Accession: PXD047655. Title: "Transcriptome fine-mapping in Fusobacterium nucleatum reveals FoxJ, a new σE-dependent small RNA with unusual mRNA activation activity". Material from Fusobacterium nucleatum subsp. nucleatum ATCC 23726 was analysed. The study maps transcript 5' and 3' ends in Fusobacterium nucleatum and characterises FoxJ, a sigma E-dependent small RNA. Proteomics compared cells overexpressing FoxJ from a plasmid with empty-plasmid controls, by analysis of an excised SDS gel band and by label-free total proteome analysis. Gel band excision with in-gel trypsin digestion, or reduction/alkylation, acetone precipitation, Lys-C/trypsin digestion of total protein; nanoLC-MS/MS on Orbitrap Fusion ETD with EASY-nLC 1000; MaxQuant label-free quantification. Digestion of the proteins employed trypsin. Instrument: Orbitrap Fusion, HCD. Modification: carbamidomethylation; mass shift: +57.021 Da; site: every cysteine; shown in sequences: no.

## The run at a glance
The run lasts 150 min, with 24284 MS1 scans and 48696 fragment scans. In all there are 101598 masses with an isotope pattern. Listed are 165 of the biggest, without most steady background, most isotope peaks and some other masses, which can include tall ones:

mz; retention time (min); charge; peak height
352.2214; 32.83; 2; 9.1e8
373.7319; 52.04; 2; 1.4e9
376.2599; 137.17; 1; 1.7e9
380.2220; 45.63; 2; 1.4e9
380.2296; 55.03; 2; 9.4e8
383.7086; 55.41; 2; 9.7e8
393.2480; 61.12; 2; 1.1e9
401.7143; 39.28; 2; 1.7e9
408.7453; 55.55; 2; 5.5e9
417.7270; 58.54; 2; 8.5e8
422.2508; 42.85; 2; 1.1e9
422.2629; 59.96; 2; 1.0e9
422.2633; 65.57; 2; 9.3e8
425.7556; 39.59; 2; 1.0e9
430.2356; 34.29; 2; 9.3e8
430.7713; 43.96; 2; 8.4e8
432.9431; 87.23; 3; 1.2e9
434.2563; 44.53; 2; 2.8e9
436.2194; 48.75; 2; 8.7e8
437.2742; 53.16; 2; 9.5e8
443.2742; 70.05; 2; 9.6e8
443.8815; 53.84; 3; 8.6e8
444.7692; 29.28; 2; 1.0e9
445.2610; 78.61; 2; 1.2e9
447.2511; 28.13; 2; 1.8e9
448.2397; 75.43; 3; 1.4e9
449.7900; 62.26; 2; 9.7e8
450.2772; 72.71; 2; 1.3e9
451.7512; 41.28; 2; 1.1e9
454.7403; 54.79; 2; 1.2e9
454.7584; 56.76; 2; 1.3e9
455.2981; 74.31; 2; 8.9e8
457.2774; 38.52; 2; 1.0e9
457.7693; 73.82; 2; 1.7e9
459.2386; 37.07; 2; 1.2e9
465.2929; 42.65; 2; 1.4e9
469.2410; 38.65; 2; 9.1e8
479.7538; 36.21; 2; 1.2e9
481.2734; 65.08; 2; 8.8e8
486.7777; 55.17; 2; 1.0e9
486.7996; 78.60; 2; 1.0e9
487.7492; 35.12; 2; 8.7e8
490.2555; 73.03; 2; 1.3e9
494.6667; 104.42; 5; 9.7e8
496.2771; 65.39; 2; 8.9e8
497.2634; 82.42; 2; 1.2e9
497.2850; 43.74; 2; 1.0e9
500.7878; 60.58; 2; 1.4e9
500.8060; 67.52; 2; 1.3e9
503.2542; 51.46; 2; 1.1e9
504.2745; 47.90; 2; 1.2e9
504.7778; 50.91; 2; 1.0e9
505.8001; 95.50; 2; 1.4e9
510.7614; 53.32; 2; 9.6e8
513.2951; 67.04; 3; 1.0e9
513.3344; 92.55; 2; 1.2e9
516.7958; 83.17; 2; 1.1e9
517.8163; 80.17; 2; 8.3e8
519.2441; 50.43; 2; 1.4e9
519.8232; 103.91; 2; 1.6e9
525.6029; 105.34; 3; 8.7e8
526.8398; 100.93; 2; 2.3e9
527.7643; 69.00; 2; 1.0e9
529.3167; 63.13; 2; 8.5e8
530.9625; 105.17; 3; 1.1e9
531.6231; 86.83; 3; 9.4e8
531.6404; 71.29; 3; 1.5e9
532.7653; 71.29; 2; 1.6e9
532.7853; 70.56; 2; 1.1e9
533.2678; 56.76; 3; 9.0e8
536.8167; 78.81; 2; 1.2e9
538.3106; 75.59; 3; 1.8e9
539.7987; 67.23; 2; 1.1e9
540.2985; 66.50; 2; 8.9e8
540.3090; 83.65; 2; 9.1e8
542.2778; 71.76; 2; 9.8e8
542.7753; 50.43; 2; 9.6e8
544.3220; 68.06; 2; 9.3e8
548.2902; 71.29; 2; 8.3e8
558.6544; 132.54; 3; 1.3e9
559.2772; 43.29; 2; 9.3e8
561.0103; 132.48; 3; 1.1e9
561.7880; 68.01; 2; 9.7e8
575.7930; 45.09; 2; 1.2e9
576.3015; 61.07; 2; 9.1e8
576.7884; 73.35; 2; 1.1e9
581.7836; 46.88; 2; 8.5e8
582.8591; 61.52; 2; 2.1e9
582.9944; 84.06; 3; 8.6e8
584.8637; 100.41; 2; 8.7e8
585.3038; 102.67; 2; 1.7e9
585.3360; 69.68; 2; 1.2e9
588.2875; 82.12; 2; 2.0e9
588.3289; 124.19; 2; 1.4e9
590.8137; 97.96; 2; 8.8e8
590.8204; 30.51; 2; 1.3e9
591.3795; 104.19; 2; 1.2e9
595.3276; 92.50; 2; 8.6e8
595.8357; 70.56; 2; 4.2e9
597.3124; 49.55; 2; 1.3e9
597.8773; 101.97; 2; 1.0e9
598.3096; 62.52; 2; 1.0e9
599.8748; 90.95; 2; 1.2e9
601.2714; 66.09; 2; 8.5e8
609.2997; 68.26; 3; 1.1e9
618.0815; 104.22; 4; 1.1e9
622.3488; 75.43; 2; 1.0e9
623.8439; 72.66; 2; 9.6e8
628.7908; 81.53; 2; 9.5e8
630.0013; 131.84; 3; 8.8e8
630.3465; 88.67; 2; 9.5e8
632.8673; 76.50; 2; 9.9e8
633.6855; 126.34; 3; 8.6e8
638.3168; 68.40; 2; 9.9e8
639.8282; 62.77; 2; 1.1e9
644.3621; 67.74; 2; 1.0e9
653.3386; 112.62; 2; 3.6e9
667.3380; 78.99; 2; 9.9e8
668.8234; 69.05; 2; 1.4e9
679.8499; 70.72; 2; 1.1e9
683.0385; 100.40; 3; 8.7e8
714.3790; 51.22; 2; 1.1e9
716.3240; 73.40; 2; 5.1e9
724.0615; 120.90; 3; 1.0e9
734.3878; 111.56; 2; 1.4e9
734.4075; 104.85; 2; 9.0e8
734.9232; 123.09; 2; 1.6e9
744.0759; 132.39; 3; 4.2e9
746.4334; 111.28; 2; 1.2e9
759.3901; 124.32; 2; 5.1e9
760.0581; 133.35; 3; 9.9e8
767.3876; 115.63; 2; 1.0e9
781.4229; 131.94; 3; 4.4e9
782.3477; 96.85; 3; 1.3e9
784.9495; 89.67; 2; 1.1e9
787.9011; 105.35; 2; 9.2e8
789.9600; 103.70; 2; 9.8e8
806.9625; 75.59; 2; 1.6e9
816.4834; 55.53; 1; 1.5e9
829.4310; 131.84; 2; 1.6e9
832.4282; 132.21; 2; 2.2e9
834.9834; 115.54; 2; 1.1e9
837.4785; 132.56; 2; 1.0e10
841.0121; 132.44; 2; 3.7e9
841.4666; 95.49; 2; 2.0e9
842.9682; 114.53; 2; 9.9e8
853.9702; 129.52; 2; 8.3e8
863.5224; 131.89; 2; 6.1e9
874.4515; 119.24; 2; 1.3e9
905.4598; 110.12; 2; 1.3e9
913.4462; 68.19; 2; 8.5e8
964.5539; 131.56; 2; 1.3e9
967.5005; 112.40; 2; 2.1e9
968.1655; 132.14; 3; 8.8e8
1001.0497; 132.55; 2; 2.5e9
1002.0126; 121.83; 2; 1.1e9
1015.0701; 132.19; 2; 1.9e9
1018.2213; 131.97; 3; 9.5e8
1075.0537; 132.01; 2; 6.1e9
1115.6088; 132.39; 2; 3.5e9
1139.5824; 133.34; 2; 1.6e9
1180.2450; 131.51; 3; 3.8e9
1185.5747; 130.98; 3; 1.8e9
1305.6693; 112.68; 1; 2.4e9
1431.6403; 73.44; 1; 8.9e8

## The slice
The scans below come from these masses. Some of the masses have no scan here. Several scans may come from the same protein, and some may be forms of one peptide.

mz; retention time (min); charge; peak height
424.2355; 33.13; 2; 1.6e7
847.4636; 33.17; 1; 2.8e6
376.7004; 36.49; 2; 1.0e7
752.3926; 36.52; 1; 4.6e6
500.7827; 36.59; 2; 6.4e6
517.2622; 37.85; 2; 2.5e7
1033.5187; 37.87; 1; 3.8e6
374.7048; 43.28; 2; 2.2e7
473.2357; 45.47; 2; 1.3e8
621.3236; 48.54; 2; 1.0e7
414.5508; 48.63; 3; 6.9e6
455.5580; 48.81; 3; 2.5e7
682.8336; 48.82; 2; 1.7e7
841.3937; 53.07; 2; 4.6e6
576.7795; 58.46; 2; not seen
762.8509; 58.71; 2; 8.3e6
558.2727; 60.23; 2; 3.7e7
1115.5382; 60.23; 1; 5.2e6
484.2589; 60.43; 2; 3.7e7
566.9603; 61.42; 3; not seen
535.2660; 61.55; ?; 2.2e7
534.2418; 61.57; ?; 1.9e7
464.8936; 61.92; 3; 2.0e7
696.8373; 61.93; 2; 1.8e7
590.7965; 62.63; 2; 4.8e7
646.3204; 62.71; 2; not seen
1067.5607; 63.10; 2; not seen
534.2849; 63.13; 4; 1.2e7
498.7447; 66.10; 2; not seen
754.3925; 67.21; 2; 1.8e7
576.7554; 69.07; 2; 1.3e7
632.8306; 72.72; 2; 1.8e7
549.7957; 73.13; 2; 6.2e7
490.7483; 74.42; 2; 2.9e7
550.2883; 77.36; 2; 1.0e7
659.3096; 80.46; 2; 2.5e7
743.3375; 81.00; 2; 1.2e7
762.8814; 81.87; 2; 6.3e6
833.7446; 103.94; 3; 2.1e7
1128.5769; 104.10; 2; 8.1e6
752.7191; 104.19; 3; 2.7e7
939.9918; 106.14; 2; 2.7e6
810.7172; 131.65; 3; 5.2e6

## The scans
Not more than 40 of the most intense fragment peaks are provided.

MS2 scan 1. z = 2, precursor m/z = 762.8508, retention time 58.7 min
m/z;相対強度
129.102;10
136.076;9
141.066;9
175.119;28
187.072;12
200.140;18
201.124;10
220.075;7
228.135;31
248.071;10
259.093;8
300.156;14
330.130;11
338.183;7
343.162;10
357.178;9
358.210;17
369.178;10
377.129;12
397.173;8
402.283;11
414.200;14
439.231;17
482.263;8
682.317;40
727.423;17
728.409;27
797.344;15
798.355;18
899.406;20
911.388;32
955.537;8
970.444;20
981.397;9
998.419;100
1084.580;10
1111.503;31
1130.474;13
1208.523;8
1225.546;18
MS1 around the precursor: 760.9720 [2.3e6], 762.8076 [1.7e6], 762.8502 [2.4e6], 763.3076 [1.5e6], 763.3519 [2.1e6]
Best candidate: ADLNLSNDNETYR
Posterior probability: 99%
Marked peaks:
* 998.419 = y8
* 682.317 = y5
* 911.388 = y7
* 1111.503 = y9
* 228.135 = int. LN
* 175.119 = y1
* 200.140 = int. LN-CO
* 1225.546 = y10
* 439.231 = y3
* 797.344 = y6
* 414.200 = b4
* 300.156 = b3
* 187.072 = b2
* 343.162 = int. DLN
* 201.124 = int. LS
* 136.076 = Y immonium
* 981.397 = y8-NH3
* 1208.523 = y10-NH3
* 397.173 = b4-NH3
* 338.183 = y2
Probable second peptide in the scan: CSFCATGQSGYMR, charge 2, m/z 762.81; its peaks: b2 248.071, y7 798.355, y8 899.406, y9 970.444, y10 1130.474

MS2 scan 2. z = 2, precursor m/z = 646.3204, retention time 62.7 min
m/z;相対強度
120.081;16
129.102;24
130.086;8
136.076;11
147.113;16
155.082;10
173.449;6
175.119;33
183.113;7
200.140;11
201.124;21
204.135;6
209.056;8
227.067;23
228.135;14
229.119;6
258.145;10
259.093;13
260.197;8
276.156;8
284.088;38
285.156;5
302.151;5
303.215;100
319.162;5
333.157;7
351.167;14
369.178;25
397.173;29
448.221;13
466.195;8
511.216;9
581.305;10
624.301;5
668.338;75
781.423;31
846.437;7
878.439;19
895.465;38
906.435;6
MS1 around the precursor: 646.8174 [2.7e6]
Best candidate: EN[Ammonia-loss]GLNISYDKR
Posterior probability: 75%
Alternative assignments: none of these (25%)
Marked peaks:
* 303.215 = y2
* 668.338 = y5
* 284.088 = b3
* 895.465 = y7
* 175.119 = y1
* 781.423 = y6
* 397.173 = b4
* 369.178 = a4
* 227.067 = b2
* 201.124 = int. IS
* 878.439 = y7-NH3
* 228.135 = int. LN
* 200.140 = int. LN-CO
* 136.076 = Y immonium
* 581.305 = y4
* 511.216 = b5
* 209.056 = b2-H2O
* 183.113 = int. IS-H2O
* 285.156 = int. GLN
* 624.301 = b6

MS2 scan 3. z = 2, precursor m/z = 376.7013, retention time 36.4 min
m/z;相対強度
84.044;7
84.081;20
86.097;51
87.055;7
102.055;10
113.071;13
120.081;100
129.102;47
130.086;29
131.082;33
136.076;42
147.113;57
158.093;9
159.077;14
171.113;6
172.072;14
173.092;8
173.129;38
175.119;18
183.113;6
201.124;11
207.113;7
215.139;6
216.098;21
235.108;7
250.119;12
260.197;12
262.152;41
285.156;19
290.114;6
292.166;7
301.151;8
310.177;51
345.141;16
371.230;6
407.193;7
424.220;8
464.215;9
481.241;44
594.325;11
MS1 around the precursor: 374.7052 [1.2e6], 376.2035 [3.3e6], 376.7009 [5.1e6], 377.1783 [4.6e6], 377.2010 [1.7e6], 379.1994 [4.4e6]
Best candidate: ASLGNYK
Posterior probability: 99%
Marked peaks:
* 147.113 = y1
* 310.177 = y2
* 86.097 = L/I immonium
* 129.102 = y1-H2O
* 481.241 = y4
* 136.076 = Y immonium
* 173.129 = int. SL-CO
* 131.082 = a2
* 130.086 = y1-NH3
* 84.081 = K-NH3 immonium
* 285.156 = int. LGN
* 159.077 = b2
* 172.072 = int. GN
* 594.325 = y5
* 201.124 = int. SL
* 464.215 = y4-NH3
* 424.220 = y3
* 407.193 = y3-NH3
* 87.055 = N immonium
* 292.166 = y2-H2O
* 171.113 = int. LG
* 183.113 = int. SL-H2O

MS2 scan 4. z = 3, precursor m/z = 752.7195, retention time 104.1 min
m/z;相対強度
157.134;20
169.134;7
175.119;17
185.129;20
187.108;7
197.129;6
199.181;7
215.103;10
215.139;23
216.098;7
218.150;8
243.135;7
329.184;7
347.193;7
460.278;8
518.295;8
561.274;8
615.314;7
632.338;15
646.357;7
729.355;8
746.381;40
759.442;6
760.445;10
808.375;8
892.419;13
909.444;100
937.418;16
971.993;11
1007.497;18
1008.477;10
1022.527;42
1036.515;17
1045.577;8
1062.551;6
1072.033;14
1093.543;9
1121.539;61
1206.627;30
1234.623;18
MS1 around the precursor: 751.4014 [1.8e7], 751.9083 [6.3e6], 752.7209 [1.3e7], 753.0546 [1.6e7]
Best candidate: LAEFNRFENIIYNNTLER
Posterior probability: 99%
Marked peaks:
* 909.444 = y7
* 1121.539 = b9
* 1022.527 = y8
* 746.381 = y6
* 1206.627 = a10
* 215.139 = int. TL
* 157.134 = a2
* 185.129 = b2
* 1234.623 = b10
* 1007.497 = b8
* 175.119 = y1
* 1036.515 = y16²⁺
* 632.338 = y5
* 1072.033 = y17²⁺
* 892.419 = y7-NH3
* 971.993 = y15²⁺
* 1093.543 = a9
* 561.274 = b9²⁺
* 729.355 = y6-NH3
* 518.295 = y4
* 243.135 = int. LE
* 329.184 = int. NTL
* 615.314 = y5-NH3
* 216.098 = int. NT
* 197.129 = int. TL-H2O

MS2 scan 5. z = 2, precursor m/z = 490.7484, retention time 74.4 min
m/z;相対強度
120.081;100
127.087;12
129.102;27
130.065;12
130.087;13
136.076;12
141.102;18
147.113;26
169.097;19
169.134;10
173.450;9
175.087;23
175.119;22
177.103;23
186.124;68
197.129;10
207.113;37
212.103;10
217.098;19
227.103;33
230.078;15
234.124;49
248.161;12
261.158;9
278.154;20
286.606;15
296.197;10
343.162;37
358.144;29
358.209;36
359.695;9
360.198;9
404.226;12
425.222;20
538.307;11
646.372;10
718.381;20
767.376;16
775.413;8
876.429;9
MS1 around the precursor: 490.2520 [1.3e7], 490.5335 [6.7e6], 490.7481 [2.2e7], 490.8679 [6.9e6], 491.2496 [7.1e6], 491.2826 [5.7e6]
Best candidate: NVNDLFMK
Posterior probability: 99%
Marked peaks:
* 120.081 = F immonium
* 186.124 = a2
* 343.162 = int. NDL
* 129.102 = y1-H2O
* 147.113 = y1
* 425.222 = y3
* 278.154 = y2
* 767.376 = y6
* 130.087 = y1-NH3
* 538.307 = y4

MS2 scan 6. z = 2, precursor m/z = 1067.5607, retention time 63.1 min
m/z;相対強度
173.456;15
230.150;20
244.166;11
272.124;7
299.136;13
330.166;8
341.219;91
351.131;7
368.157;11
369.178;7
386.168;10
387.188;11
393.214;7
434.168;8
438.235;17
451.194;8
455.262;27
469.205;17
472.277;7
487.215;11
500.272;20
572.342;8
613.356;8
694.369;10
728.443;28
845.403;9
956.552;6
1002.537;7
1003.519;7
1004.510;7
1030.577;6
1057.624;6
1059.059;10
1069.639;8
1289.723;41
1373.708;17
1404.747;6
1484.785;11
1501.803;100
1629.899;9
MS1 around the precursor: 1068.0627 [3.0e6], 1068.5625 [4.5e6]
Best candidate: GGTTSTKPDGYLLDRPSQLK
Posterior probability: 90%
Marked peaks:
* 1501.803 = y13
* 1289.723 = y11
* 728.443 = y6
* 230.150 = int. TK
* 299.136 = b4-H2O
* 487.215 = b6-H2O
* 1484.785 = y13-NH3
* 694.369 = y12-NH3²⁺
* 386.168 = b5-H2O
* 1059.059 = parent-NH3²⁺
* 845.403 = b9
* 1629.899 = y14
* 1069.639 = y9
* 572.342 = y5
* 956.552 = y8
* 1404.747 = y12

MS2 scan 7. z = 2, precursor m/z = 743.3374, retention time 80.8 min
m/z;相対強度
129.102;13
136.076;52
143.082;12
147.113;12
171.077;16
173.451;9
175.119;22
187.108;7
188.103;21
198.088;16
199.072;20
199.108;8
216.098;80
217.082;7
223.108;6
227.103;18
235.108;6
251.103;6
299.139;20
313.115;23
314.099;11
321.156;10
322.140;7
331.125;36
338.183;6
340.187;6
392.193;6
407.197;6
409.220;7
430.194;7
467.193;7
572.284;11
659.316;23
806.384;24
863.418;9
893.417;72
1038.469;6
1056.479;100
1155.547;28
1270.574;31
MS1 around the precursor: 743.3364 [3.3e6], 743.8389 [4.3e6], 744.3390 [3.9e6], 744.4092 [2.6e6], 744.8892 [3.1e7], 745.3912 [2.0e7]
Best candidate: NTDVYSFSYAYR
Posterior probability: 99%
Marked peaks:
* 1056.479 = y8
* 216.098 = b2
* 893.417 = y7
* 136.076 = Y immonium
* 331.125 = b3
* 1270.574 = y10
* 1155.547 = y9
* 806.384 = y6
* 313.115 = b3-H2O
* 659.316 = y5
* 175.119 = y1
* 188.103 = a2
* 199.072 = b2-NH3
* 198.088 = b2-H2O
* 314.099 = b3-NH3
* 572.284 = y4
* 321.156 = y2-NH3
* 217.082 = int. TD
* 322.140 = int. SFS
* 409.220 = y3
* 430.194 = b4
* 223.108 = int. YS-CO
* 251.103 = int. YS
* 235.108 = int. SF
* 338.183 = y2
* 392.193 = y3-NH3
* 1038.469 = y8-H2O

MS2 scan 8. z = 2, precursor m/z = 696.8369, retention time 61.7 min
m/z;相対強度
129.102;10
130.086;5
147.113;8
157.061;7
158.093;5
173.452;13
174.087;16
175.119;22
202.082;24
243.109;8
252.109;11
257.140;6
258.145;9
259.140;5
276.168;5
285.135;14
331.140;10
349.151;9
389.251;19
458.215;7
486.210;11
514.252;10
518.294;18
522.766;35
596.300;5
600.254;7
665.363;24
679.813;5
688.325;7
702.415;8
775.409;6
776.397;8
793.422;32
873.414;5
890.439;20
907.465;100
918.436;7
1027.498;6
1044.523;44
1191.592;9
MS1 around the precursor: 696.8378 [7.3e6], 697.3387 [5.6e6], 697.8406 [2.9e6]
Best candidate: NSFHNQFELTR
Posterior probability: 99%
Marked peaks:
* 907.465 = y7
* 1044.523 = y8
* 522.766 = y8²⁺
* 793.422 = y6
* 665.363 = y5
* 202.082 = b2
* 175.119 = y1
* 890.439 = y7-NH3
* 389.251 = y3
* 518.294 = y4
* 174.087 = a2
* 285.135 = int. FH
* 252.109 = int. HN
* 486.210 = b4
* 514.252 = y8-NH3²⁺
* 331.140 = b3-H2O
* 349.151 = b3
* 1191.592 = y9
* 776.397 = y6-NH3
* 243.109 = int. NQ
* 458.215 = a4
* 600.254 = b5
* 688.325 = parent-NH3²⁺
* 257.140 = int. FH-CO
* 1027.498 = y8-NH3
* 775.409 = y6-H2O
* 596.300 = y9²⁺
* 158.093 = y1-NH3
* 259.140 = y2-NH3
* 276.168 = y2

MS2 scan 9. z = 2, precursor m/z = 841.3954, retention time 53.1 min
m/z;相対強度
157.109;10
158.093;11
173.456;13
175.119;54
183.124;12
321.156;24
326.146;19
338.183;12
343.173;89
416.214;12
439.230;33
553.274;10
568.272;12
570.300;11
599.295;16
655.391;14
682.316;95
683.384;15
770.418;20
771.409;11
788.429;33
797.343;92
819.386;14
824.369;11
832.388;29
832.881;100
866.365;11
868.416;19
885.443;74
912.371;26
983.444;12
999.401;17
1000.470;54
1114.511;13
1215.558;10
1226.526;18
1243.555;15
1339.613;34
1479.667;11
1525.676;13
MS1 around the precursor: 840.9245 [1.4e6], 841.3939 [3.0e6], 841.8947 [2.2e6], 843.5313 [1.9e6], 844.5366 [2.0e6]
Against scan 1, the neutral mass is about 157.09 Da heavier. The peaks in common include that scan's y1, y2, y3, y5 and y6.
Best candidate: RADLNLSN[Deamidated]DNETYR
Posterior probability: 99%
Marked peaks:
* 832.881 = parent-NH3²⁺
* 682.316 = y5
* 797.343 = y6
* 343.173 = b3
* 885.443 = b8
* 175.119 = y1
* 1000.470 = b9
* 1339.613 = y11
* 439.230 = y3
* 832.388 = parent-H2O²⁺
* 912.371 = y7
* 321.156 = y2-NH3
* 770.418 = b7
* 868.416 = b8-NH3
* 326.146 = b3-NH3
* 1226.526 = y10
* 999.401 = y8
* 683.384 = b6
* 1243.555 = b11
* 655.391 = a6
* 1525.676 = y13
* 1114.511 = b10
* 983.444 = b9-NH3
* 338.183 = y2
* 568.272 = y4
* 570.300 = b5
* 158.093 = y1-NH3
* 1215.558 = a11
* 157.109 = y1-H2O
* 553.274 = b5-NH3

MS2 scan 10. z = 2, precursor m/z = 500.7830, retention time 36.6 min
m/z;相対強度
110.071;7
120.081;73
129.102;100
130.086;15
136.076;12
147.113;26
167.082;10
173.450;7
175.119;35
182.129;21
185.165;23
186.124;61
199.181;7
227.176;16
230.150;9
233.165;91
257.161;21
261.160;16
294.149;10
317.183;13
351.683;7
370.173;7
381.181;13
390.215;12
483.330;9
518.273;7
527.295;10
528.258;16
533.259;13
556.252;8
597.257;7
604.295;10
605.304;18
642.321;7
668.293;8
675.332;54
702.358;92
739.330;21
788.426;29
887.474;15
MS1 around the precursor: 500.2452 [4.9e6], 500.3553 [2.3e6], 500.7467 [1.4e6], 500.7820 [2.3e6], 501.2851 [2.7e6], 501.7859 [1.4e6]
Best candidate: IGKPSQGWK
Posterior probability: 99%
Marked peaks:
* 129.102 = y1-H2O
* 702.358 = y6
* 147.113 = y1
* 605.304 = y5
* 887.474 = y8
* 130.086 = y1-NH3
* 390.215 = y3
* 294.149 = y5-H2O²⁺
* 556.252 = int. PSQGW
* 518.273 = y4
* 370.173 = int. PSQG
* 351.683 = y6²⁺
Probable second peptide in the scan: FIAASESM[Oxidation]K, charge 2, m/z 500.24; its peaks: b2 261.160, y3 381.181, y5 597.257, y6 668.293, y7 739.330

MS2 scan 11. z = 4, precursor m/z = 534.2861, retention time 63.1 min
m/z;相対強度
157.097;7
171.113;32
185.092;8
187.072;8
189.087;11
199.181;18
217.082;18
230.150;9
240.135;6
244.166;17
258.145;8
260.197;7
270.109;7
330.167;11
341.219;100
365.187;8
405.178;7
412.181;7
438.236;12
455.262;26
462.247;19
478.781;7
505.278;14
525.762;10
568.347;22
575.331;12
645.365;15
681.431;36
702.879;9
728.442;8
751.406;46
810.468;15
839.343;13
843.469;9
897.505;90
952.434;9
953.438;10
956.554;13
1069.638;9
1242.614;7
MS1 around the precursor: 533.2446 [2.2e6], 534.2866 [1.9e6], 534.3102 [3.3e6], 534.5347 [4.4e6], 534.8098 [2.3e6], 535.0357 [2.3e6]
Same neutral mass as scan 6, at another charge and at about the same time. Recurring here: scan 6's y6, y8 and y9.
Best candidate: GGTTSTKPDGYLLDRPSQLK
Posterior probability: 90%
Marked peaks:
* 751.406 = y13²⁺
* 645.365 = y11²⁺
* 956.554 = y8
* 702.879 = y12²⁺
* 843.469 = y7
* 1069.638 = y9
* 728.442 = y6
* 478.781 = y8²⁺
* 260.197 = y2
Probable second peptide in the scan: AVSELINPPK, charge 2, m/z 534.31; its peaks: b2 171.113, y2 244.166, b3 258.145, y3 341.219, y4 455.262, y5 568.347, y6 681.431, y7 810.468, y8 897.505

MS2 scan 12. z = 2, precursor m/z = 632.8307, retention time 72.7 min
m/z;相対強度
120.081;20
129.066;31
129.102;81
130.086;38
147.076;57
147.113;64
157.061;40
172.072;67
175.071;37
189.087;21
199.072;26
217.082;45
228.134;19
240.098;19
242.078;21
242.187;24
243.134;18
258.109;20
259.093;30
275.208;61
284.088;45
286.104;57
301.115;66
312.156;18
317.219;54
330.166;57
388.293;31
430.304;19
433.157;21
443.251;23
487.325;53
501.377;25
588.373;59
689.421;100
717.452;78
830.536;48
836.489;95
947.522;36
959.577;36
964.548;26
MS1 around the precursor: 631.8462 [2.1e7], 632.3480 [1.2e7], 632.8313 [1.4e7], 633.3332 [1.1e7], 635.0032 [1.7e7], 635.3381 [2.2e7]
Best candidate: NGEQFTTGLGIK
Posterior probability: 99%
Marked peaks:
* 689.421 = y7
* 836.489 = y8
* 129.102 = y1-H2O
* 172.072 = b2
* 301.115 = b3
* 147.113 = y1
* 588.373 = y6
* 317.219 = y3
* 487.325 = y5
* 284.088 = b3-NH3
* 130.086 = y1-NH3
* 947.522 = y9-NH3
* 964.548 = y9
* 242.187 = y2-H2O
* 120.081 = F immonium
* 258.109 = int. EQ
* 430.304 = y4
* 228.134 = int. GLG
* 240.098 = int. EQ-H2O
Probable second peptide in the scan: SSEELSELLKK, charge 2, m/z 631.85; its peaks: b2 175.071, y2 275.208, y3 388.293, b4 433.157, y4 501.377, y6 717.452, y7 830.536, y8 959.577

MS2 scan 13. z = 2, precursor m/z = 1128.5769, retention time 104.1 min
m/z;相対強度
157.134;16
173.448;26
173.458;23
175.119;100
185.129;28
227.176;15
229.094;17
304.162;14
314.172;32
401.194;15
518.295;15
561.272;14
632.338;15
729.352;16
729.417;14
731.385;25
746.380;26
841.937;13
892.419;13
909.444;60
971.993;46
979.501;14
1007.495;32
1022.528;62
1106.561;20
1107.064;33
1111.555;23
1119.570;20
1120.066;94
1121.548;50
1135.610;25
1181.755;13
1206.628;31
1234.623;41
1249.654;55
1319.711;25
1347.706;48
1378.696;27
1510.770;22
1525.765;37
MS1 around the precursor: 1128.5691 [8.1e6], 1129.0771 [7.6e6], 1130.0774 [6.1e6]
Same neutral mass as scan 4, in a different charge state and at about the same time. Recurring here: that scan's b10, y1, y4, y5, y6, y7, y8 and y15²⁺.
Best candidate: LAEFNRFENIIYNNTLER
Posterior probability: 99%
Marked peaks:
* 175.119 = y1
* 1120.066 = parent-NH3²⁺
* 1022.528 = y8
* 909.444 = y7
* 1249.654 = y10
* 1121.548 = b9
* 1347.706 = b11
* 971.993 = y15²⁺
* 1234.623 = b10
* 1525.765 = y12
* 314.172 = b3
* 1007.495 = b8
* 1206.628 = a10
* 185.129 = b2
* 1378.696 = y11
* 746.380 = y6
* 1319.711 = a11
* 1135.610 = y9
* 731.385 = b6
* 1510.770 = b12
* 1119.570 = parent-H2O²⁺
* 229.094 = int. NN
* 157.134 = a2
* 729.352 = y6-NH3
* 227.176 = int. II
* 518.295 = y4
* 632.338 = y5
* 561.272 = b9²⁺
* 979.501 = a8
* 304.162 = y2
* 892.419 = y7-NH3

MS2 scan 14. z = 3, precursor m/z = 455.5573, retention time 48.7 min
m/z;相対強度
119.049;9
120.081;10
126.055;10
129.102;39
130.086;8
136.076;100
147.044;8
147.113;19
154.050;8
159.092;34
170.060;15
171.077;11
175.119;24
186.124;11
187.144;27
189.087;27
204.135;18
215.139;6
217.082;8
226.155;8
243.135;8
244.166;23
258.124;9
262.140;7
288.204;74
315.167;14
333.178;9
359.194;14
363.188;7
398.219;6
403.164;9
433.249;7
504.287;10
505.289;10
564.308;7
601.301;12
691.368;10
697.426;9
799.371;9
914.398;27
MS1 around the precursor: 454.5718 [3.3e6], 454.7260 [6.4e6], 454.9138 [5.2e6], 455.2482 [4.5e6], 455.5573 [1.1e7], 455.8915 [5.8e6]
Best candidate: YGNNRIEDDIR
Posterior probability: 90%
Marked peaks:
* 136.076 = Y immonium
* 288.204 = y2
* 175.119 = y1
* 601.301 = y10²⁺

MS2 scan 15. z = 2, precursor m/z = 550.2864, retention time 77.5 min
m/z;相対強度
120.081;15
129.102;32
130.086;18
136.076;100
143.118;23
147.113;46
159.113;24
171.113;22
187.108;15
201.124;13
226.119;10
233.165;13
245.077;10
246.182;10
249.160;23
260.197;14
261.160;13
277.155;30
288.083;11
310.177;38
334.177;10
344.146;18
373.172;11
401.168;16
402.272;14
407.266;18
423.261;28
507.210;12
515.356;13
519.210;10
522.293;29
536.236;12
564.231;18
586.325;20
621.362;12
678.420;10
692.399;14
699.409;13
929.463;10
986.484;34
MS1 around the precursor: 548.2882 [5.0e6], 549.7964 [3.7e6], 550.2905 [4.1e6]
Best candidate: LGN[Deamidated]DLYLYK
Posterior probability: 98%
Marked peaks:
* 136.076 = Y immonium
* 147.113 = y1
* 310.177 = y2
* 986.484 = y8
* 129.102 = y1-H2O
* 277.155 = int. LY
* 423.261 = y3
* 143.118 = a2
* 249.160 = int. LY-CO
* 171.113 = b2
* 586.325 = y4
* 344.146 = int. N[Deamidated]DL
* 130.086 = y1-NH3
* 401.168 = b4
* 699.409 = y5
* 507.210 = int. N[Deamidated]DLY
* 288.083 = int. GN[Deamidated]D
* 373.172 = a4
* 929.463 = y7

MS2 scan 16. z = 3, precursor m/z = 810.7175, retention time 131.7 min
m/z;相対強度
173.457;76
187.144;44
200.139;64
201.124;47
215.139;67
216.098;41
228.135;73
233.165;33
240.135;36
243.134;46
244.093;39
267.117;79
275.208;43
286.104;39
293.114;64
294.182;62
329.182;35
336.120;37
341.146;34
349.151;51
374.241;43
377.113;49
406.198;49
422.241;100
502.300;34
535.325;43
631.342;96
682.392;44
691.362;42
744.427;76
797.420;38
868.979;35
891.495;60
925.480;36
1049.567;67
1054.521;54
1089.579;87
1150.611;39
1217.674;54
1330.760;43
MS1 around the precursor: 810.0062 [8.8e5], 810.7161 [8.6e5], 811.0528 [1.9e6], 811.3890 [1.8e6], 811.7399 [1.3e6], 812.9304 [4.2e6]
Best candidate: MYSVAYNIYGDVEQDFIGAFK
Posterior probability: 90%
Marked peaks:
* 422.241 = y4
* 267.117 = a2
* 294.182 = y2
* 1054.521 = y9
* 349.151 = int. AYN
* 682.392 = y6
* 535.325 = y5
* 797.420 = y7
* 336.120 = int. YGD
* 925.480 = y8

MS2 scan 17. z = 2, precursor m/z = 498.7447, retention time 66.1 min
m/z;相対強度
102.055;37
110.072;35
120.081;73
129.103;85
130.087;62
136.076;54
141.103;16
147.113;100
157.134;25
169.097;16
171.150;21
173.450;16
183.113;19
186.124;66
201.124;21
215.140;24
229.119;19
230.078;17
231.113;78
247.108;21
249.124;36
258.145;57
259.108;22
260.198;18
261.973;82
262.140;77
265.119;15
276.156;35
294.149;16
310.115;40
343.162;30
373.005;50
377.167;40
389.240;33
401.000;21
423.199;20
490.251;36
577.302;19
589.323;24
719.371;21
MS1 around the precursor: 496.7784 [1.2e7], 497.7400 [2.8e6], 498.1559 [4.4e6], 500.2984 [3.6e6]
Best candidate: NVNDLFM[Oxidation]K
Posterior probability: 90%
Marked peaks:
* 147.113 = y1
* 129.103 = y1-H2O
* 120.081 = F immonium
* 186.124 = a2
* 130.087 = y1-NH3
* 343.162 = int. NDL
* 719.371 = y6-CH4SO
* 294.149 = y2

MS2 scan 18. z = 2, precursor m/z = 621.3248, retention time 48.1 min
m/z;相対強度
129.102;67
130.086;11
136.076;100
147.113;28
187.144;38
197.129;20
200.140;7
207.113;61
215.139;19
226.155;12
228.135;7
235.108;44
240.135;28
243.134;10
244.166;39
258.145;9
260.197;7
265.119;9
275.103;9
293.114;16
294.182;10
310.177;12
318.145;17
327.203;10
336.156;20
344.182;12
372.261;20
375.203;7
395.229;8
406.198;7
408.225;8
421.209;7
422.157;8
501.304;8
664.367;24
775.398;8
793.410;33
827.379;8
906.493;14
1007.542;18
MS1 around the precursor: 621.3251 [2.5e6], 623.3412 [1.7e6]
Best candidate: YATLEYEKPK
Posterior probability: 99%
Marked peaks:
* 136.076 = Y immonium
* 129.102 = y1-H2O
* 207.113 = a2
* 235.108 = b2
* 244.166 = y2
* 187.144 = int. TL-CO
* 793.410 = y6
* 147.113 = y1
* 240.135 = int. EK-H2O
* 664.367 = y5
* 197.129 = int. TL-H2O
* 336.156 = b3
* 372.261 = y3
* 215.139 = int. TL
* 1007.542 = y8
* 318.145 = b3-H2O
* 293.114 = int. EY
* 906.493 = y7
* 344.182 = int. TLE
* 226.155 = y2-H2O
* 130.086 = y1-NH3
* 243.134 = int. LE
* 258.145 = int. EK
* 265.119 = int. EY-CO
* 275.103 = int. EY-H2O
* 501.304 = y4
* 775.398 = y6-H2O
* 422.157 = int. EYE
* 421.209 = int. YEK
* 406.198 = int. LEY

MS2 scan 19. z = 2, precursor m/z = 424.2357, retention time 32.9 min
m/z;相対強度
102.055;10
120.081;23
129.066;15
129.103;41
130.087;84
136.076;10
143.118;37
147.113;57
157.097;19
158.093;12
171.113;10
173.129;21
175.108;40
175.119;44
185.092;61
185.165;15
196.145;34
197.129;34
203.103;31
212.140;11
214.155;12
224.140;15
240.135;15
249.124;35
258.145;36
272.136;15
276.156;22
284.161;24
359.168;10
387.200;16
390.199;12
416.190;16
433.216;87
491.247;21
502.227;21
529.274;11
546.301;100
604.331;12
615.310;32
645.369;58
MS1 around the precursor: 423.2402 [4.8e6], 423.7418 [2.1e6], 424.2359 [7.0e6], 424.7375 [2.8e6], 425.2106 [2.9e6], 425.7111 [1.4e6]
Best candidate: TTVLGSNR
Posterior probability: 99%
Marked peaks:
* 546.301 = y5
* 433.216 = y4
* 185.092 = b2-H2O
* 645.369 = y6
* 175.119 = y1
* 175.108 = a2
* 143.118 = int. LG-CO
* 258.145 = int. LGS
* 203.103 = b2
* 284.161 = b3-H2O
* 416.190 = y4-NH3
* 240.135 = int. LGS-H2O
* 272.136 = y2-NH3
* 158.093 = y1-NH3
* 529.274 = y5-NH3
* 359.168 = y3-NH3
* 171.113 = int. LG

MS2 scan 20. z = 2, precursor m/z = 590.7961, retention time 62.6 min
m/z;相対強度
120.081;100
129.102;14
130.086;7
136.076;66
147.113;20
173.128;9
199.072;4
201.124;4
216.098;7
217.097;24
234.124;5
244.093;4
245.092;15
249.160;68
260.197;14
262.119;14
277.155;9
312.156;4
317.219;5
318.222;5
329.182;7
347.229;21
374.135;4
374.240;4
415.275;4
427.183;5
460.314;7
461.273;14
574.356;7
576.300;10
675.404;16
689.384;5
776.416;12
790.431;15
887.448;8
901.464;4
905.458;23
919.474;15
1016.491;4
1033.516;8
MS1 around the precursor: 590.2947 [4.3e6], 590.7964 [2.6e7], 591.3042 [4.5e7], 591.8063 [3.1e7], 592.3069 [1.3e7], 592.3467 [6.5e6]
Best candidate: FNEDTNLSLK
Posterior probability: 99%
Marked peaks:
* 120.081 = F immonium
* 347.229 = y3
* 147.113 = y1
* 675.404 = y6
* 790.431 = y7
* 919.474 = y8
* 245.092 = b2-NH3
* 260.197 = y2
* 129.102 = y1-H2O
* 262.119 = b2
* 173.128 = int. LS-CO
* 1033.516 = y9
* 130.086 = y1-NH3
* 460.314 = y4
* 329.182 = int. TNL
* 574.356 = y5
* 216.098 = int. TN
* 234.124 = a2
* 374.135 = b3-NH3
* 901.464 = y8-H2O
* 1016.491 = y9-NH3
* 201.124 = int. LS
* 244.093 = int. NE
Probable second peptide in the scan: YIESLDSNIK, charge 2, m/z 591.31; its peaks: b2 277.155, y3 374.240, y4 461.273, y5 576.300, y6 689.384, y7 776.416, y8 905.458

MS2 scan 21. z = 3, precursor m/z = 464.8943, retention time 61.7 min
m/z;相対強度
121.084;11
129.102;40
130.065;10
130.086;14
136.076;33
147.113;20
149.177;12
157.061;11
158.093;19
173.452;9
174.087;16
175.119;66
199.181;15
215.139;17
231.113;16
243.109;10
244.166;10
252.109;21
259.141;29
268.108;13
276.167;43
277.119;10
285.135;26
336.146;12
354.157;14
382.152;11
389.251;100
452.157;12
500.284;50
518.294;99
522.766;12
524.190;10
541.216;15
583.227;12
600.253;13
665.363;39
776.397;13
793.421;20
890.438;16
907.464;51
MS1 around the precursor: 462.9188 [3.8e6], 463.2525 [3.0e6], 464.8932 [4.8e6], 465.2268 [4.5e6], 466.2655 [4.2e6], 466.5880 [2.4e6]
Same neutral mass as scan 8, at another charge and at about the same time. Recurring here: scan 8's y1, y2, y3, y4, y5, y6, y7 and y8²⁺.
Best candidate: NSFHNQFELTR
Posterior probability: 99%
Marked peaks:
* 389.251 = y3
* 518.294 = y4
* 175.119 = y1
* 907.464 = y7
* 500.284 = y4-H2O
* 276.167 = y2
* 665.363 = y5
* 259.141 = y2-NH3
* 285.135 = int. FH
* 252.109 = int. HN
* 793.421 = y6
* 158.093 = y1-NH3
* 215.139 = int. LT
* 174.087 = a2
* 890.438 = y7-NH3
* 776.397 = y6-NH3
* 600.253 = b5
* 522.766 = y8²⁺
* 583.227 = b5-NH3
* 277.119 = int. FE
* 243.109 = int. NQ

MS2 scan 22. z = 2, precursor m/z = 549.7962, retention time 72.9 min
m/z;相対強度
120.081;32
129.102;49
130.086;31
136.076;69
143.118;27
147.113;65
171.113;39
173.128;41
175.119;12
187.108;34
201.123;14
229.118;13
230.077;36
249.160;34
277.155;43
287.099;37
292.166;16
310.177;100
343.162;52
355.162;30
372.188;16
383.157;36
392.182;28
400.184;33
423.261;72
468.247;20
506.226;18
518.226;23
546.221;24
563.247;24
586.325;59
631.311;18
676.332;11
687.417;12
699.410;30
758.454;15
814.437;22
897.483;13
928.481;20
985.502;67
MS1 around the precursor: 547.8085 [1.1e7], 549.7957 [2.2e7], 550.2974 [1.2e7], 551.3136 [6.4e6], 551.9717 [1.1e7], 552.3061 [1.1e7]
Against scan 15, the neutral mass is about 0.98 Da lighter. The peaks in common include scan 15's b2, y1, y2, y3, y4 and y5. Shifted by that mass: scan 15's b4 to 400.184, y7 to 928.481, y8 to 985.502.
Best candidate: LGNDLYLYK
Posterior probability: 99%
Marked peaks:
* 310.177 = y2
* 423.261 = y3
* 136.076 = Y immonium
* 985.502 = y8
* 147.113 = y1
* 586.325 = y4
* 343.162 = int. NDL
* 129.102 = y1-H2O
* 277.155 = int. LY
* 171.113 = b2
* 287.099 = int. GND
* 383.157 = b4-NH3
* 230.077 = int. ND
* 249.160 = int. LY-CO
* 400.184 = b4
* 130.086 = y1-NH3
* 699.410 = y5
* 392.182 = int. DLY
* 143.118 = a2
* 814.437 = y6
* 928.481 = y7
* 506.226 = int. NDLY
* 292.166 = y2-H2O
* 372.188 = a4
* 201.123 = int. DL-CO
* 229.118 = int. DL
* 676.332 = b6

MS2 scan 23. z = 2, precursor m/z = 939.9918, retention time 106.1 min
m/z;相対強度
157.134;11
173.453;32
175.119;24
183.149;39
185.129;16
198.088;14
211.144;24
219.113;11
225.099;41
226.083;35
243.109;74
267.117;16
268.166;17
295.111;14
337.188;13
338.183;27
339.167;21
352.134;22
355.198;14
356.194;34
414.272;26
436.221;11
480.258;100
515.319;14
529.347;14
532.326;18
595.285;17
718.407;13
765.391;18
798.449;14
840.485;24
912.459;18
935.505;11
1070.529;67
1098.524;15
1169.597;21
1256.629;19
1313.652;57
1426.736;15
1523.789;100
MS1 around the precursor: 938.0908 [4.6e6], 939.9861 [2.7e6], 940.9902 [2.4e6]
Best candidate: QNLPLGSVGTFGIDGTFR
Posterior probability: 99%
Marked peaks:
* 1523.789 = y15
* 480.258 = y4
* 243.109 = b2
* 1070.529 = y10
* 1313.652 = y13
* 225.099 = b2-H2O
* 183.149 = int. LP-CO
* 226.083 = b2-NH3
* 356.194 = b3
* 338.183 = b3-H2O
* 211.144 = int. LP
* 175.119 = y1
* 1169.597 = y11
* 339.167 = b3-NH3
* 1256.629 = y12
* 765.391 = y7
* 912.459 = y8
* 268.166 = int. PLG
* 595.285 = y5
* 1426.736 = y14
* 355.198 = int. PLGS
* 436.221 = b4-NH3

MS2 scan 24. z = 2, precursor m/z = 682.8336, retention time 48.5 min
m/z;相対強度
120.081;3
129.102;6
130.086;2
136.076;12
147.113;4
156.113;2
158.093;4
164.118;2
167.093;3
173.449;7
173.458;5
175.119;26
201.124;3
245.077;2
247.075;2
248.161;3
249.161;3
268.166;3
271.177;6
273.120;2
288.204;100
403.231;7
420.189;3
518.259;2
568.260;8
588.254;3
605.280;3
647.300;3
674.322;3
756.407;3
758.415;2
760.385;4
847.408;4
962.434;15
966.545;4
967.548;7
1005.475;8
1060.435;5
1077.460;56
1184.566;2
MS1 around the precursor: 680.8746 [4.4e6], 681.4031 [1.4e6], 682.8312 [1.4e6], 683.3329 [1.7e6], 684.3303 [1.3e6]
Best candidate: YGNNRIEDDIR
Posterior probability: 99%
Marked peaks:
* 288.204 = y2
* 1077.460 = b9
* 175.119 = y1
* 962.434 = b8
* 136.076 = Y immonium
* 403.231 = y3
* 271.177 = y2-NH3
* 1060.435 = b9-NH3
* 760.385 = y6
* 847.408 = b7
* 158.093 = y1-NH3
* 647.300 = y5
* 674.322 = parent-NH3²⁺
* 605.280 = b5
* 588.254 = b5-NH3
* 518.259 = y4
* 245.077 = int. ED
* 1184.566 = y10-NH3

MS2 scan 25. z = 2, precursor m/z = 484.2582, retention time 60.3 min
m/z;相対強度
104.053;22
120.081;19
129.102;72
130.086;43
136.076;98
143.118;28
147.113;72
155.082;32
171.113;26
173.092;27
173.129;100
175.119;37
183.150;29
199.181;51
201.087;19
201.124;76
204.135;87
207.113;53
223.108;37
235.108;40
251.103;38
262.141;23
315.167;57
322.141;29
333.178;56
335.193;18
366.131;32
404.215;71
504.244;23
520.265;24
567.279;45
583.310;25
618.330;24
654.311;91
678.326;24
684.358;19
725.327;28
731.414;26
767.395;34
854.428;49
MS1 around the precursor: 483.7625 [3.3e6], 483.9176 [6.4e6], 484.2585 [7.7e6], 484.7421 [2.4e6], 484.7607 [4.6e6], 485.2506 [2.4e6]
Best candidate: LSLSYAEGK
Posterior probability: 50%
Alternative assignments: ISLSYAEGK (50%)
I/L variants: identical fragment masses.
Marked peaks (top candidate):
* 173.129 = a2
* 136.076 = Y immonium
* 654.311 = y6
* 204.135 = y2
* 201.124 = b2
* 129.102 = y1-H2O
* 147.113 = y1
* 404.215 = y4
* 315.167 = y3-H2O
* 333.178 = y3
* 207.113 = int. YA-CO
* 854.428 = y8
* 567.279 = y5
* 130.086 = y1-NH3
* 235.108 = int. YA
* 251.103 = int. SY
* 223.108 = int. SY-CO
* 767.395 = y7
* 322.141 = int. SYA
* 173.092 = int. AE-CO
* 201.087 = int. AE

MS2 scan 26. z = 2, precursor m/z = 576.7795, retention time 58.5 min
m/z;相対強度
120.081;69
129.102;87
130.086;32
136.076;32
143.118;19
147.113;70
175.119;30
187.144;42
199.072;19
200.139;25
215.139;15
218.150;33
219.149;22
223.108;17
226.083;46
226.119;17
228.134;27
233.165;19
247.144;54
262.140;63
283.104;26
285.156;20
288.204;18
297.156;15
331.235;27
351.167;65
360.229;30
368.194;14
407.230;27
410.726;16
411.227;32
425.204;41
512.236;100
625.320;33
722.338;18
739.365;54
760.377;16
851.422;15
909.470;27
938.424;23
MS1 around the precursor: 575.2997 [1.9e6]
Best candidate: ENGLNISYDK
Posterior probability: 99%
Marked peaks:
* 512.236 = y4
* 129.102 = y1-H2O
* 147.113 = y1
* 262.140 = y2
* 739.365 = y6
* 226.083 = b2-H2O
* 425.204 = y3
* 625.320 = y5
* 130.086 = y1-NH3
* 136.076 = Y immonium
* 909.470 = y8
* 228.134 = int. LN
* 283.104 = b3-H2O
* 200.139 = int. LN-CO
* 285.156 = int. NGL
* 722.338 = y6-NH3

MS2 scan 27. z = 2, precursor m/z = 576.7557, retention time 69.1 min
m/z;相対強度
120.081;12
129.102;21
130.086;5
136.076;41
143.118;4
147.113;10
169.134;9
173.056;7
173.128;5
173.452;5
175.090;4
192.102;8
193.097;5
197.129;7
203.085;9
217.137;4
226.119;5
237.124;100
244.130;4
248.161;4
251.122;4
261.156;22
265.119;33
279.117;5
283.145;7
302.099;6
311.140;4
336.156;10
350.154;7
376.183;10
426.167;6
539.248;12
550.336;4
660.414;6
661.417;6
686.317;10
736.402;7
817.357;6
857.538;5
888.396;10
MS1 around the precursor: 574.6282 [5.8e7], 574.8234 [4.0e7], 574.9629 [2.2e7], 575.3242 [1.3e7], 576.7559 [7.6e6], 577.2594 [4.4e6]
Best candidate: TYAMFYDNK
Posterior probability: 99%
Marked peaks:
* 237.124 = a2
* 136.076 = Y immonium
* 265.119 = b2
* 261.156 = y2
* 129.102 = y1-H2O
* 120.081 = F immonium
* 539.248 = y4
* 147.113 = y1
* 686.317 = y5
* 376.183 = y3
* 336.156 = b3
* 888.396 = y7
* 203.085 = int. AM
* 350.154 = int. AMF
* 283.145 = int. FY-CO
* 426.167 = int. FYD
* 817.357 = y6
* 130.086 = y1-NH3
* 279.117 = int. MF
* 244.130 = y2-NH3
* 251.122 = int. MF-CO
* 311.140 = int. FY
* 175.090 = int. AM-CO

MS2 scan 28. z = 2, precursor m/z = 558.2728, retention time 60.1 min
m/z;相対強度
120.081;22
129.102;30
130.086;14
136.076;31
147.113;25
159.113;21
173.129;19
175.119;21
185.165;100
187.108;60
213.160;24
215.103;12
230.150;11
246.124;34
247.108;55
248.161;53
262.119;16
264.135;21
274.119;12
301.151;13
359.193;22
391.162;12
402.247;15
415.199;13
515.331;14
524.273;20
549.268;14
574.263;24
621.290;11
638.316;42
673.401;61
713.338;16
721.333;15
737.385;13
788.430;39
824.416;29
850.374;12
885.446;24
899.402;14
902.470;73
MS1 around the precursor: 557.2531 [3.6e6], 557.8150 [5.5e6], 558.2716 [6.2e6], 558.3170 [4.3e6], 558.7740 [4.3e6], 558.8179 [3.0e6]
Best candidate: QYSVNFETK
Posterior probability: 99%
Marked peaks:
* 248.161 = y2
* 638.316 = y5
* 136.076 = Y immonium
* 129.102 = y1-H2O
* 824.416 = y7
* 147.113 = y1
* 574.263 = b5-H2O
* 120.081 = F immonium
* 359.193 = y3-H2O
* 264.135 = a2
* 524.273 = y4
* 721.333 = b6-H2O
* 549.268 = parent-H2O²⁺
* 130.086 = y1-NH3
* 737.385 = y6
* 301.151 = int. SVN
* 274.119 = b2-H2O
* 391.162 = int. NFE
* 850.374 = b7-H2O
* 230.150 = y2-H2O
* 621.290 = y5-NH3

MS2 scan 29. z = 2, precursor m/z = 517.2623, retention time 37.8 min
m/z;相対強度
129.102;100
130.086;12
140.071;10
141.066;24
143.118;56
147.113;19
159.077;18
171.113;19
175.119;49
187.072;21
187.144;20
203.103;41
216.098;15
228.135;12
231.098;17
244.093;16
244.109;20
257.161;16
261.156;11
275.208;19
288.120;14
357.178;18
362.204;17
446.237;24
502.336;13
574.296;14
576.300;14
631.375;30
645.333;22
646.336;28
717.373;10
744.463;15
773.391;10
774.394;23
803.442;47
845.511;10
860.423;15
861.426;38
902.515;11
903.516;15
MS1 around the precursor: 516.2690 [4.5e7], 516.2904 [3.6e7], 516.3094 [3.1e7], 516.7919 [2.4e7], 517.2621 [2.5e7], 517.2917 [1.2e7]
Best candidate: TENLDVTNK
Posterior probability: 90%
Marked peaks:
* 129.102 = y1-H2O
* 203.103 = a2
* 147.113 = y1
* 231.098 = b2
* 362.204 = y3
* 576.300 = y5
* 130.086 = y1-NH3
* 261.156 = y2

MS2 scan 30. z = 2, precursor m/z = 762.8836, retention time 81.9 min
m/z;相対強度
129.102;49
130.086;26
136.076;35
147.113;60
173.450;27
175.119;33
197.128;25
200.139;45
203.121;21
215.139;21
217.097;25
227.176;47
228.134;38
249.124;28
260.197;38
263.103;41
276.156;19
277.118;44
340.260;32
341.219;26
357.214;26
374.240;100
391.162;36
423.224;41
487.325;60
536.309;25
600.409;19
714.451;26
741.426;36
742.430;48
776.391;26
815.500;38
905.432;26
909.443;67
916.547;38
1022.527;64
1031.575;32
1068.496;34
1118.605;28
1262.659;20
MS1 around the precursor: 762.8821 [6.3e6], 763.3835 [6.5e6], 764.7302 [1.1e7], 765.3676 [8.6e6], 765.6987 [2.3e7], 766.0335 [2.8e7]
Best candidate: FDGSSDTTNLINLK
Posterior probability: 99%
Marked peaks:
* 374.240 = y3
* 147.113 = y1
* 487.325 = y4
* 129.102 = y1-H2O
* 263.103 = b2
* 260.197 = y2
* 815.500 = y7
* 916.547 = y8
* 1031.575 = y9
* 1118.605 = y10
* 341.219 = int. NLI
* 357.214 = y3-NH3
* 714.451 = y6
* 130.086 = y1-NH3
* 1262.659 = y12
* 600.409 = y5

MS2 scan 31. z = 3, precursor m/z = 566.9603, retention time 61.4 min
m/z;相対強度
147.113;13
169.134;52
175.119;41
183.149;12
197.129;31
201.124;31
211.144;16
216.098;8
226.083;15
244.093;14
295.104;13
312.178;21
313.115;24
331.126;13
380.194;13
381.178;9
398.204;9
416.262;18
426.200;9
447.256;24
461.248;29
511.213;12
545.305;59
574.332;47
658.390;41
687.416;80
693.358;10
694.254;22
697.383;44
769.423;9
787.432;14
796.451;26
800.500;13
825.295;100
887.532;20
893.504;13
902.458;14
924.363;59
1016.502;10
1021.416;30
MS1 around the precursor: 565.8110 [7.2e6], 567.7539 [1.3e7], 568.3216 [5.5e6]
Best candidate: PKDQITNDEIEQIR
Posterior probability: 99%
Marked peaks:
* 545.305 = y4
* 658.390 = y5
* 175.119 = y1
* 416.262 = y3
* 787.432 = y6
* 902.458 = y7
* 1016.502 = y8
* 769.423 = y6-H2O

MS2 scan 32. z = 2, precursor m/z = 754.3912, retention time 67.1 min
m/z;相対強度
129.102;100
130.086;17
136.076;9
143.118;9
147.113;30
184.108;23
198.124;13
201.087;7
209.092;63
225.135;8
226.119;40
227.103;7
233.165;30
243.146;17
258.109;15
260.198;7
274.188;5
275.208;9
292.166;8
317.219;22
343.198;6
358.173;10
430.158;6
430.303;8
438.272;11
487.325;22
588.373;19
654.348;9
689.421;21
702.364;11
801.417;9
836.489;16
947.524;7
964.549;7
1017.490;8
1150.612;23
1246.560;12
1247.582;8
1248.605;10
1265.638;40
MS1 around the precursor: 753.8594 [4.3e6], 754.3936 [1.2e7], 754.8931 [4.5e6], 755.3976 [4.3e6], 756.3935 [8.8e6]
Against scan 12, the neutral mass is about 243.12 Da heavier. Shared peaks include scan 12's y1, y3, y4, y5, y6, y7, y8 and y9.
Best candidate: NKN[Deamidated]GEQFTTGLGIK
Posterior probability: 99%
Marked peaks:
* 129.102 = y1-H2O
* 1265.638 = y12
* 226.119 = b2-NH3
* 147.113 = y1
* 1150.612 = y11
* 317.219 = y3
* 487.325 = y5
* 689.421 = y7
* 588.373 = y6
* 243.146 = b2
* 130.086 = y1-NH3
* 836.489 = y8
* 258.109 = int. EQ
* 358.173 = b3
* 430.303 = y4
* 225.135 = b2-H2O
* 947.524 = y9-NH3
* 964.549 = y9
* 260.198 = y2
* 430.158 = int. N[Deamidated]GEQ

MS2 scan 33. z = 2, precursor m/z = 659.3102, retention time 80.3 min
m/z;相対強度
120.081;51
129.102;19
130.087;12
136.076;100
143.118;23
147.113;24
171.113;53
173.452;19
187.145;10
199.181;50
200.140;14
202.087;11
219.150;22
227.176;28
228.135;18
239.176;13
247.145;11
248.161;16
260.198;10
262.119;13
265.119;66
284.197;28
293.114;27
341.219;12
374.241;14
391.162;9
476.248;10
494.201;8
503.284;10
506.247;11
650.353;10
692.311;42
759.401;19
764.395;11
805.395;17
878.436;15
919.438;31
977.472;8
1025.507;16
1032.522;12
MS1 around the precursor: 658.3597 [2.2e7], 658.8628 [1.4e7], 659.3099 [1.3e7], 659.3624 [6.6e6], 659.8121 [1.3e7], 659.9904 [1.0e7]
Best candidate: YEFNNFENIK
Posterior probability: 99%
Marked peaks:
* 136.076 = Y immonium
* 265.119 = a2
* 120.081 = F immonium
* 293.114 = b2
* 147.113 = y1
* 129.102 = y1-H2O
* 228.135 = int. NI
* 1025.507 = y8
* 878.436 = y7
* 200.140 = int. NI-CO
* 374.241 = y3
* 262.119 = int. FN
* 130.087 = y1-NH3
* 764.395 = y6
* 503.284 = y4
* 260.198 = y2
* 650.353 = y5
* 391.162 = int. EFN
Probable second peptide in the scan: VALLNIGEEETK, charge 2, m/z 658.36; its peaks: b2 171.113, y2 248.161, b3 284.197, y4 506.247, y6 692.311, y7 805.395, y8 919.438, y9 1032.522

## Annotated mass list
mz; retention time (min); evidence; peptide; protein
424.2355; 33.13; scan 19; TTVLGSNR; Organic solvent tolerance protein OstA (D5RAL8)
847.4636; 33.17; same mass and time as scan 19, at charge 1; TTVLGSNR; Organic solvent tolerance protein OstA (D5RAL8)
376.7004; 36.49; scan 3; ASLGNYK; Organic solvent tolerance protein OstA (D5RAL8)
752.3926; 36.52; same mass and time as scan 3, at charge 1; ASLGNYK; Organic solvent tolerance protein OstA (D5RAL8)
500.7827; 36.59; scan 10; IGKPSQGWK; Organic solvent tolerance protein OstA (D5RAL8)
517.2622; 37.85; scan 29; TENLDVTNK; Organic solvent tolerance protein OstA (D5RAL8)
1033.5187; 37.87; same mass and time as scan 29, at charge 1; TENLDVTNK; Organic solvent tolerance protein OstA (D5RAL8)
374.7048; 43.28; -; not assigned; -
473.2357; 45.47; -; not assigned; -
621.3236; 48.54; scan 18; YATLEYEKPK; Organic solvent tolerance protein OstA (D5RAL8)
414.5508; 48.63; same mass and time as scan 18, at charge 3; YATLEYEKPK; Organic solvent tolerance protein OstA (D5RAL8)
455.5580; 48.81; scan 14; YGNNRIEDDIR; Organic solvent tolerance protein OstA (D5RAL8)
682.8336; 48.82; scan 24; YGNNRIEDDIR; Organic solvent tolerance protein OstA (D5RAL8)
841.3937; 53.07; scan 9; RADLNLSN[Deamidated]DNETYR; Organic solvent tolerance protein OstA (D5RAL8)
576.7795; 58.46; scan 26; ENGLNISYDK; Organic solvent tolerance protein OstA (D5RAL8)
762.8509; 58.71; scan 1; ADLNLSNDNETYR; Organic solvent tolerance protein OstA (D5RAL8)
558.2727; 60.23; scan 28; QYSVNFETK; Organic solvent tolerance protein OstA (D5RAL8)
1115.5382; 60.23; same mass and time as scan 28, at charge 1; QYSVNFETK; Organic solvent tolerance protein OstA (D5RAL8)
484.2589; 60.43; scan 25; LSLSYAEGK (I or L uncertain); Organic solvent tolerance protein OstA (D5RAL8)
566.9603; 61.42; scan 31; PKDQITNDEIEQIR; Organic solvent tolerance protein OstA (D5RAL8)
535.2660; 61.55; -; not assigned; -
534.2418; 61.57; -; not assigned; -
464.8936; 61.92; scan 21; NSFHNQFELTR; Organic solvent tolerance protein OstA (D5RAL8)
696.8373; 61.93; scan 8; NSFHNQFELTR; Organic solvent tolerance protein OstA (D5RAL8)
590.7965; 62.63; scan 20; FNEDTNLSLK; Organic solvent tolerance protein OstA (D5RAL8)
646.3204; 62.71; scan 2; EN[Ammonia-loss]GLNISYDKR (uncertain); Organic solvent tolerance protein OstA (D5RAL8), if the peptide is right
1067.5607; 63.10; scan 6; GGTTSTKPDGYLLDRPSQLK; Organic solvent tolerance protein OstA (D5RAL8)
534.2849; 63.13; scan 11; GGTTSTKPDGYLLDRPSQLK; Organic solvent tolerance protein OstA (D5RAL8)
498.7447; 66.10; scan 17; NVNDLFM[Oxidation]K; Organic solvent tolerance protein OstA (D5RAL8)
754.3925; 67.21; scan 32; NKN[Deamidated]GEQFTTGLGIK; Organic solvent tolerance protein OstA (D5RAL8)
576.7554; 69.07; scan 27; TYAMFYDNK; Organic solvent tolerance protein OstA (D5RAL8)
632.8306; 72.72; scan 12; NGEQFTTGLGIK; Organic solvent tolerance protein OstA (D5RAL8)
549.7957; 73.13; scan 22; LGNDLYLYK; Organic solvent tolerance protein OstA (D5RAL8)
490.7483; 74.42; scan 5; NVNDLFMK; Organic solvent tolerance protein OstA (D5RAL8)
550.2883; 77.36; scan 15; LGN[Deamidated]DLYLYK; Organic solvent tolerance protein OstA (D5RAL8)
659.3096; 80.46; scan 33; YEFNNFENIK; Organic solvent tolerance protein OstA (D5RAL8)
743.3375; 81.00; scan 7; NTDVYSFSYAYR; Organic solvent tolerance protein OstA (D5RAL8)
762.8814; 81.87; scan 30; FDGSSDTTNLINLK; Organic solvent tolerance protein OstA (D5RAL8)
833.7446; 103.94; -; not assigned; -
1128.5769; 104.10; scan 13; LAEFNRFENIIYNNTLER; Organic solvent tolerance protein OstA (D5RAL8)
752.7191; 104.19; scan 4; LAEFNRFENIIYNNTLER; Organic solvent tolerance protein OstA (D5RAL8)
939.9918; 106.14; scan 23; QNLPLGSVGTFGIDGTFR; Organic solvent tolerance protein OstA (D5RAL8)
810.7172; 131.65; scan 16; MYSVAYNIYGDVEQDFIGAFK; Organic solvent tolerance protein OstA (D5RAL8)

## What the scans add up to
- Scans 1, 3, 4, 5, 6, 7, 8, 9, 10, 11, 12, 13, 14, 15, 16, 17, 18, 19, 20, 21, 22, 23, 24, 25, 26, 27, 28, 29, 30, 31, 32 and 33: 26 peptides of Organic solvent tolerance protein OstA (HMPREF0397_0253, D5RAL8). These scans cover residues 466-475, 515-531, 559-598, 636-653, 657-688, 748-771, 787-803, 847-855, 872-892, 896-918, 930-951, 958-968, 1056-1064, 1067-1075 and 1146-1165 of its 1168 residues. Scan 2 may belong here too.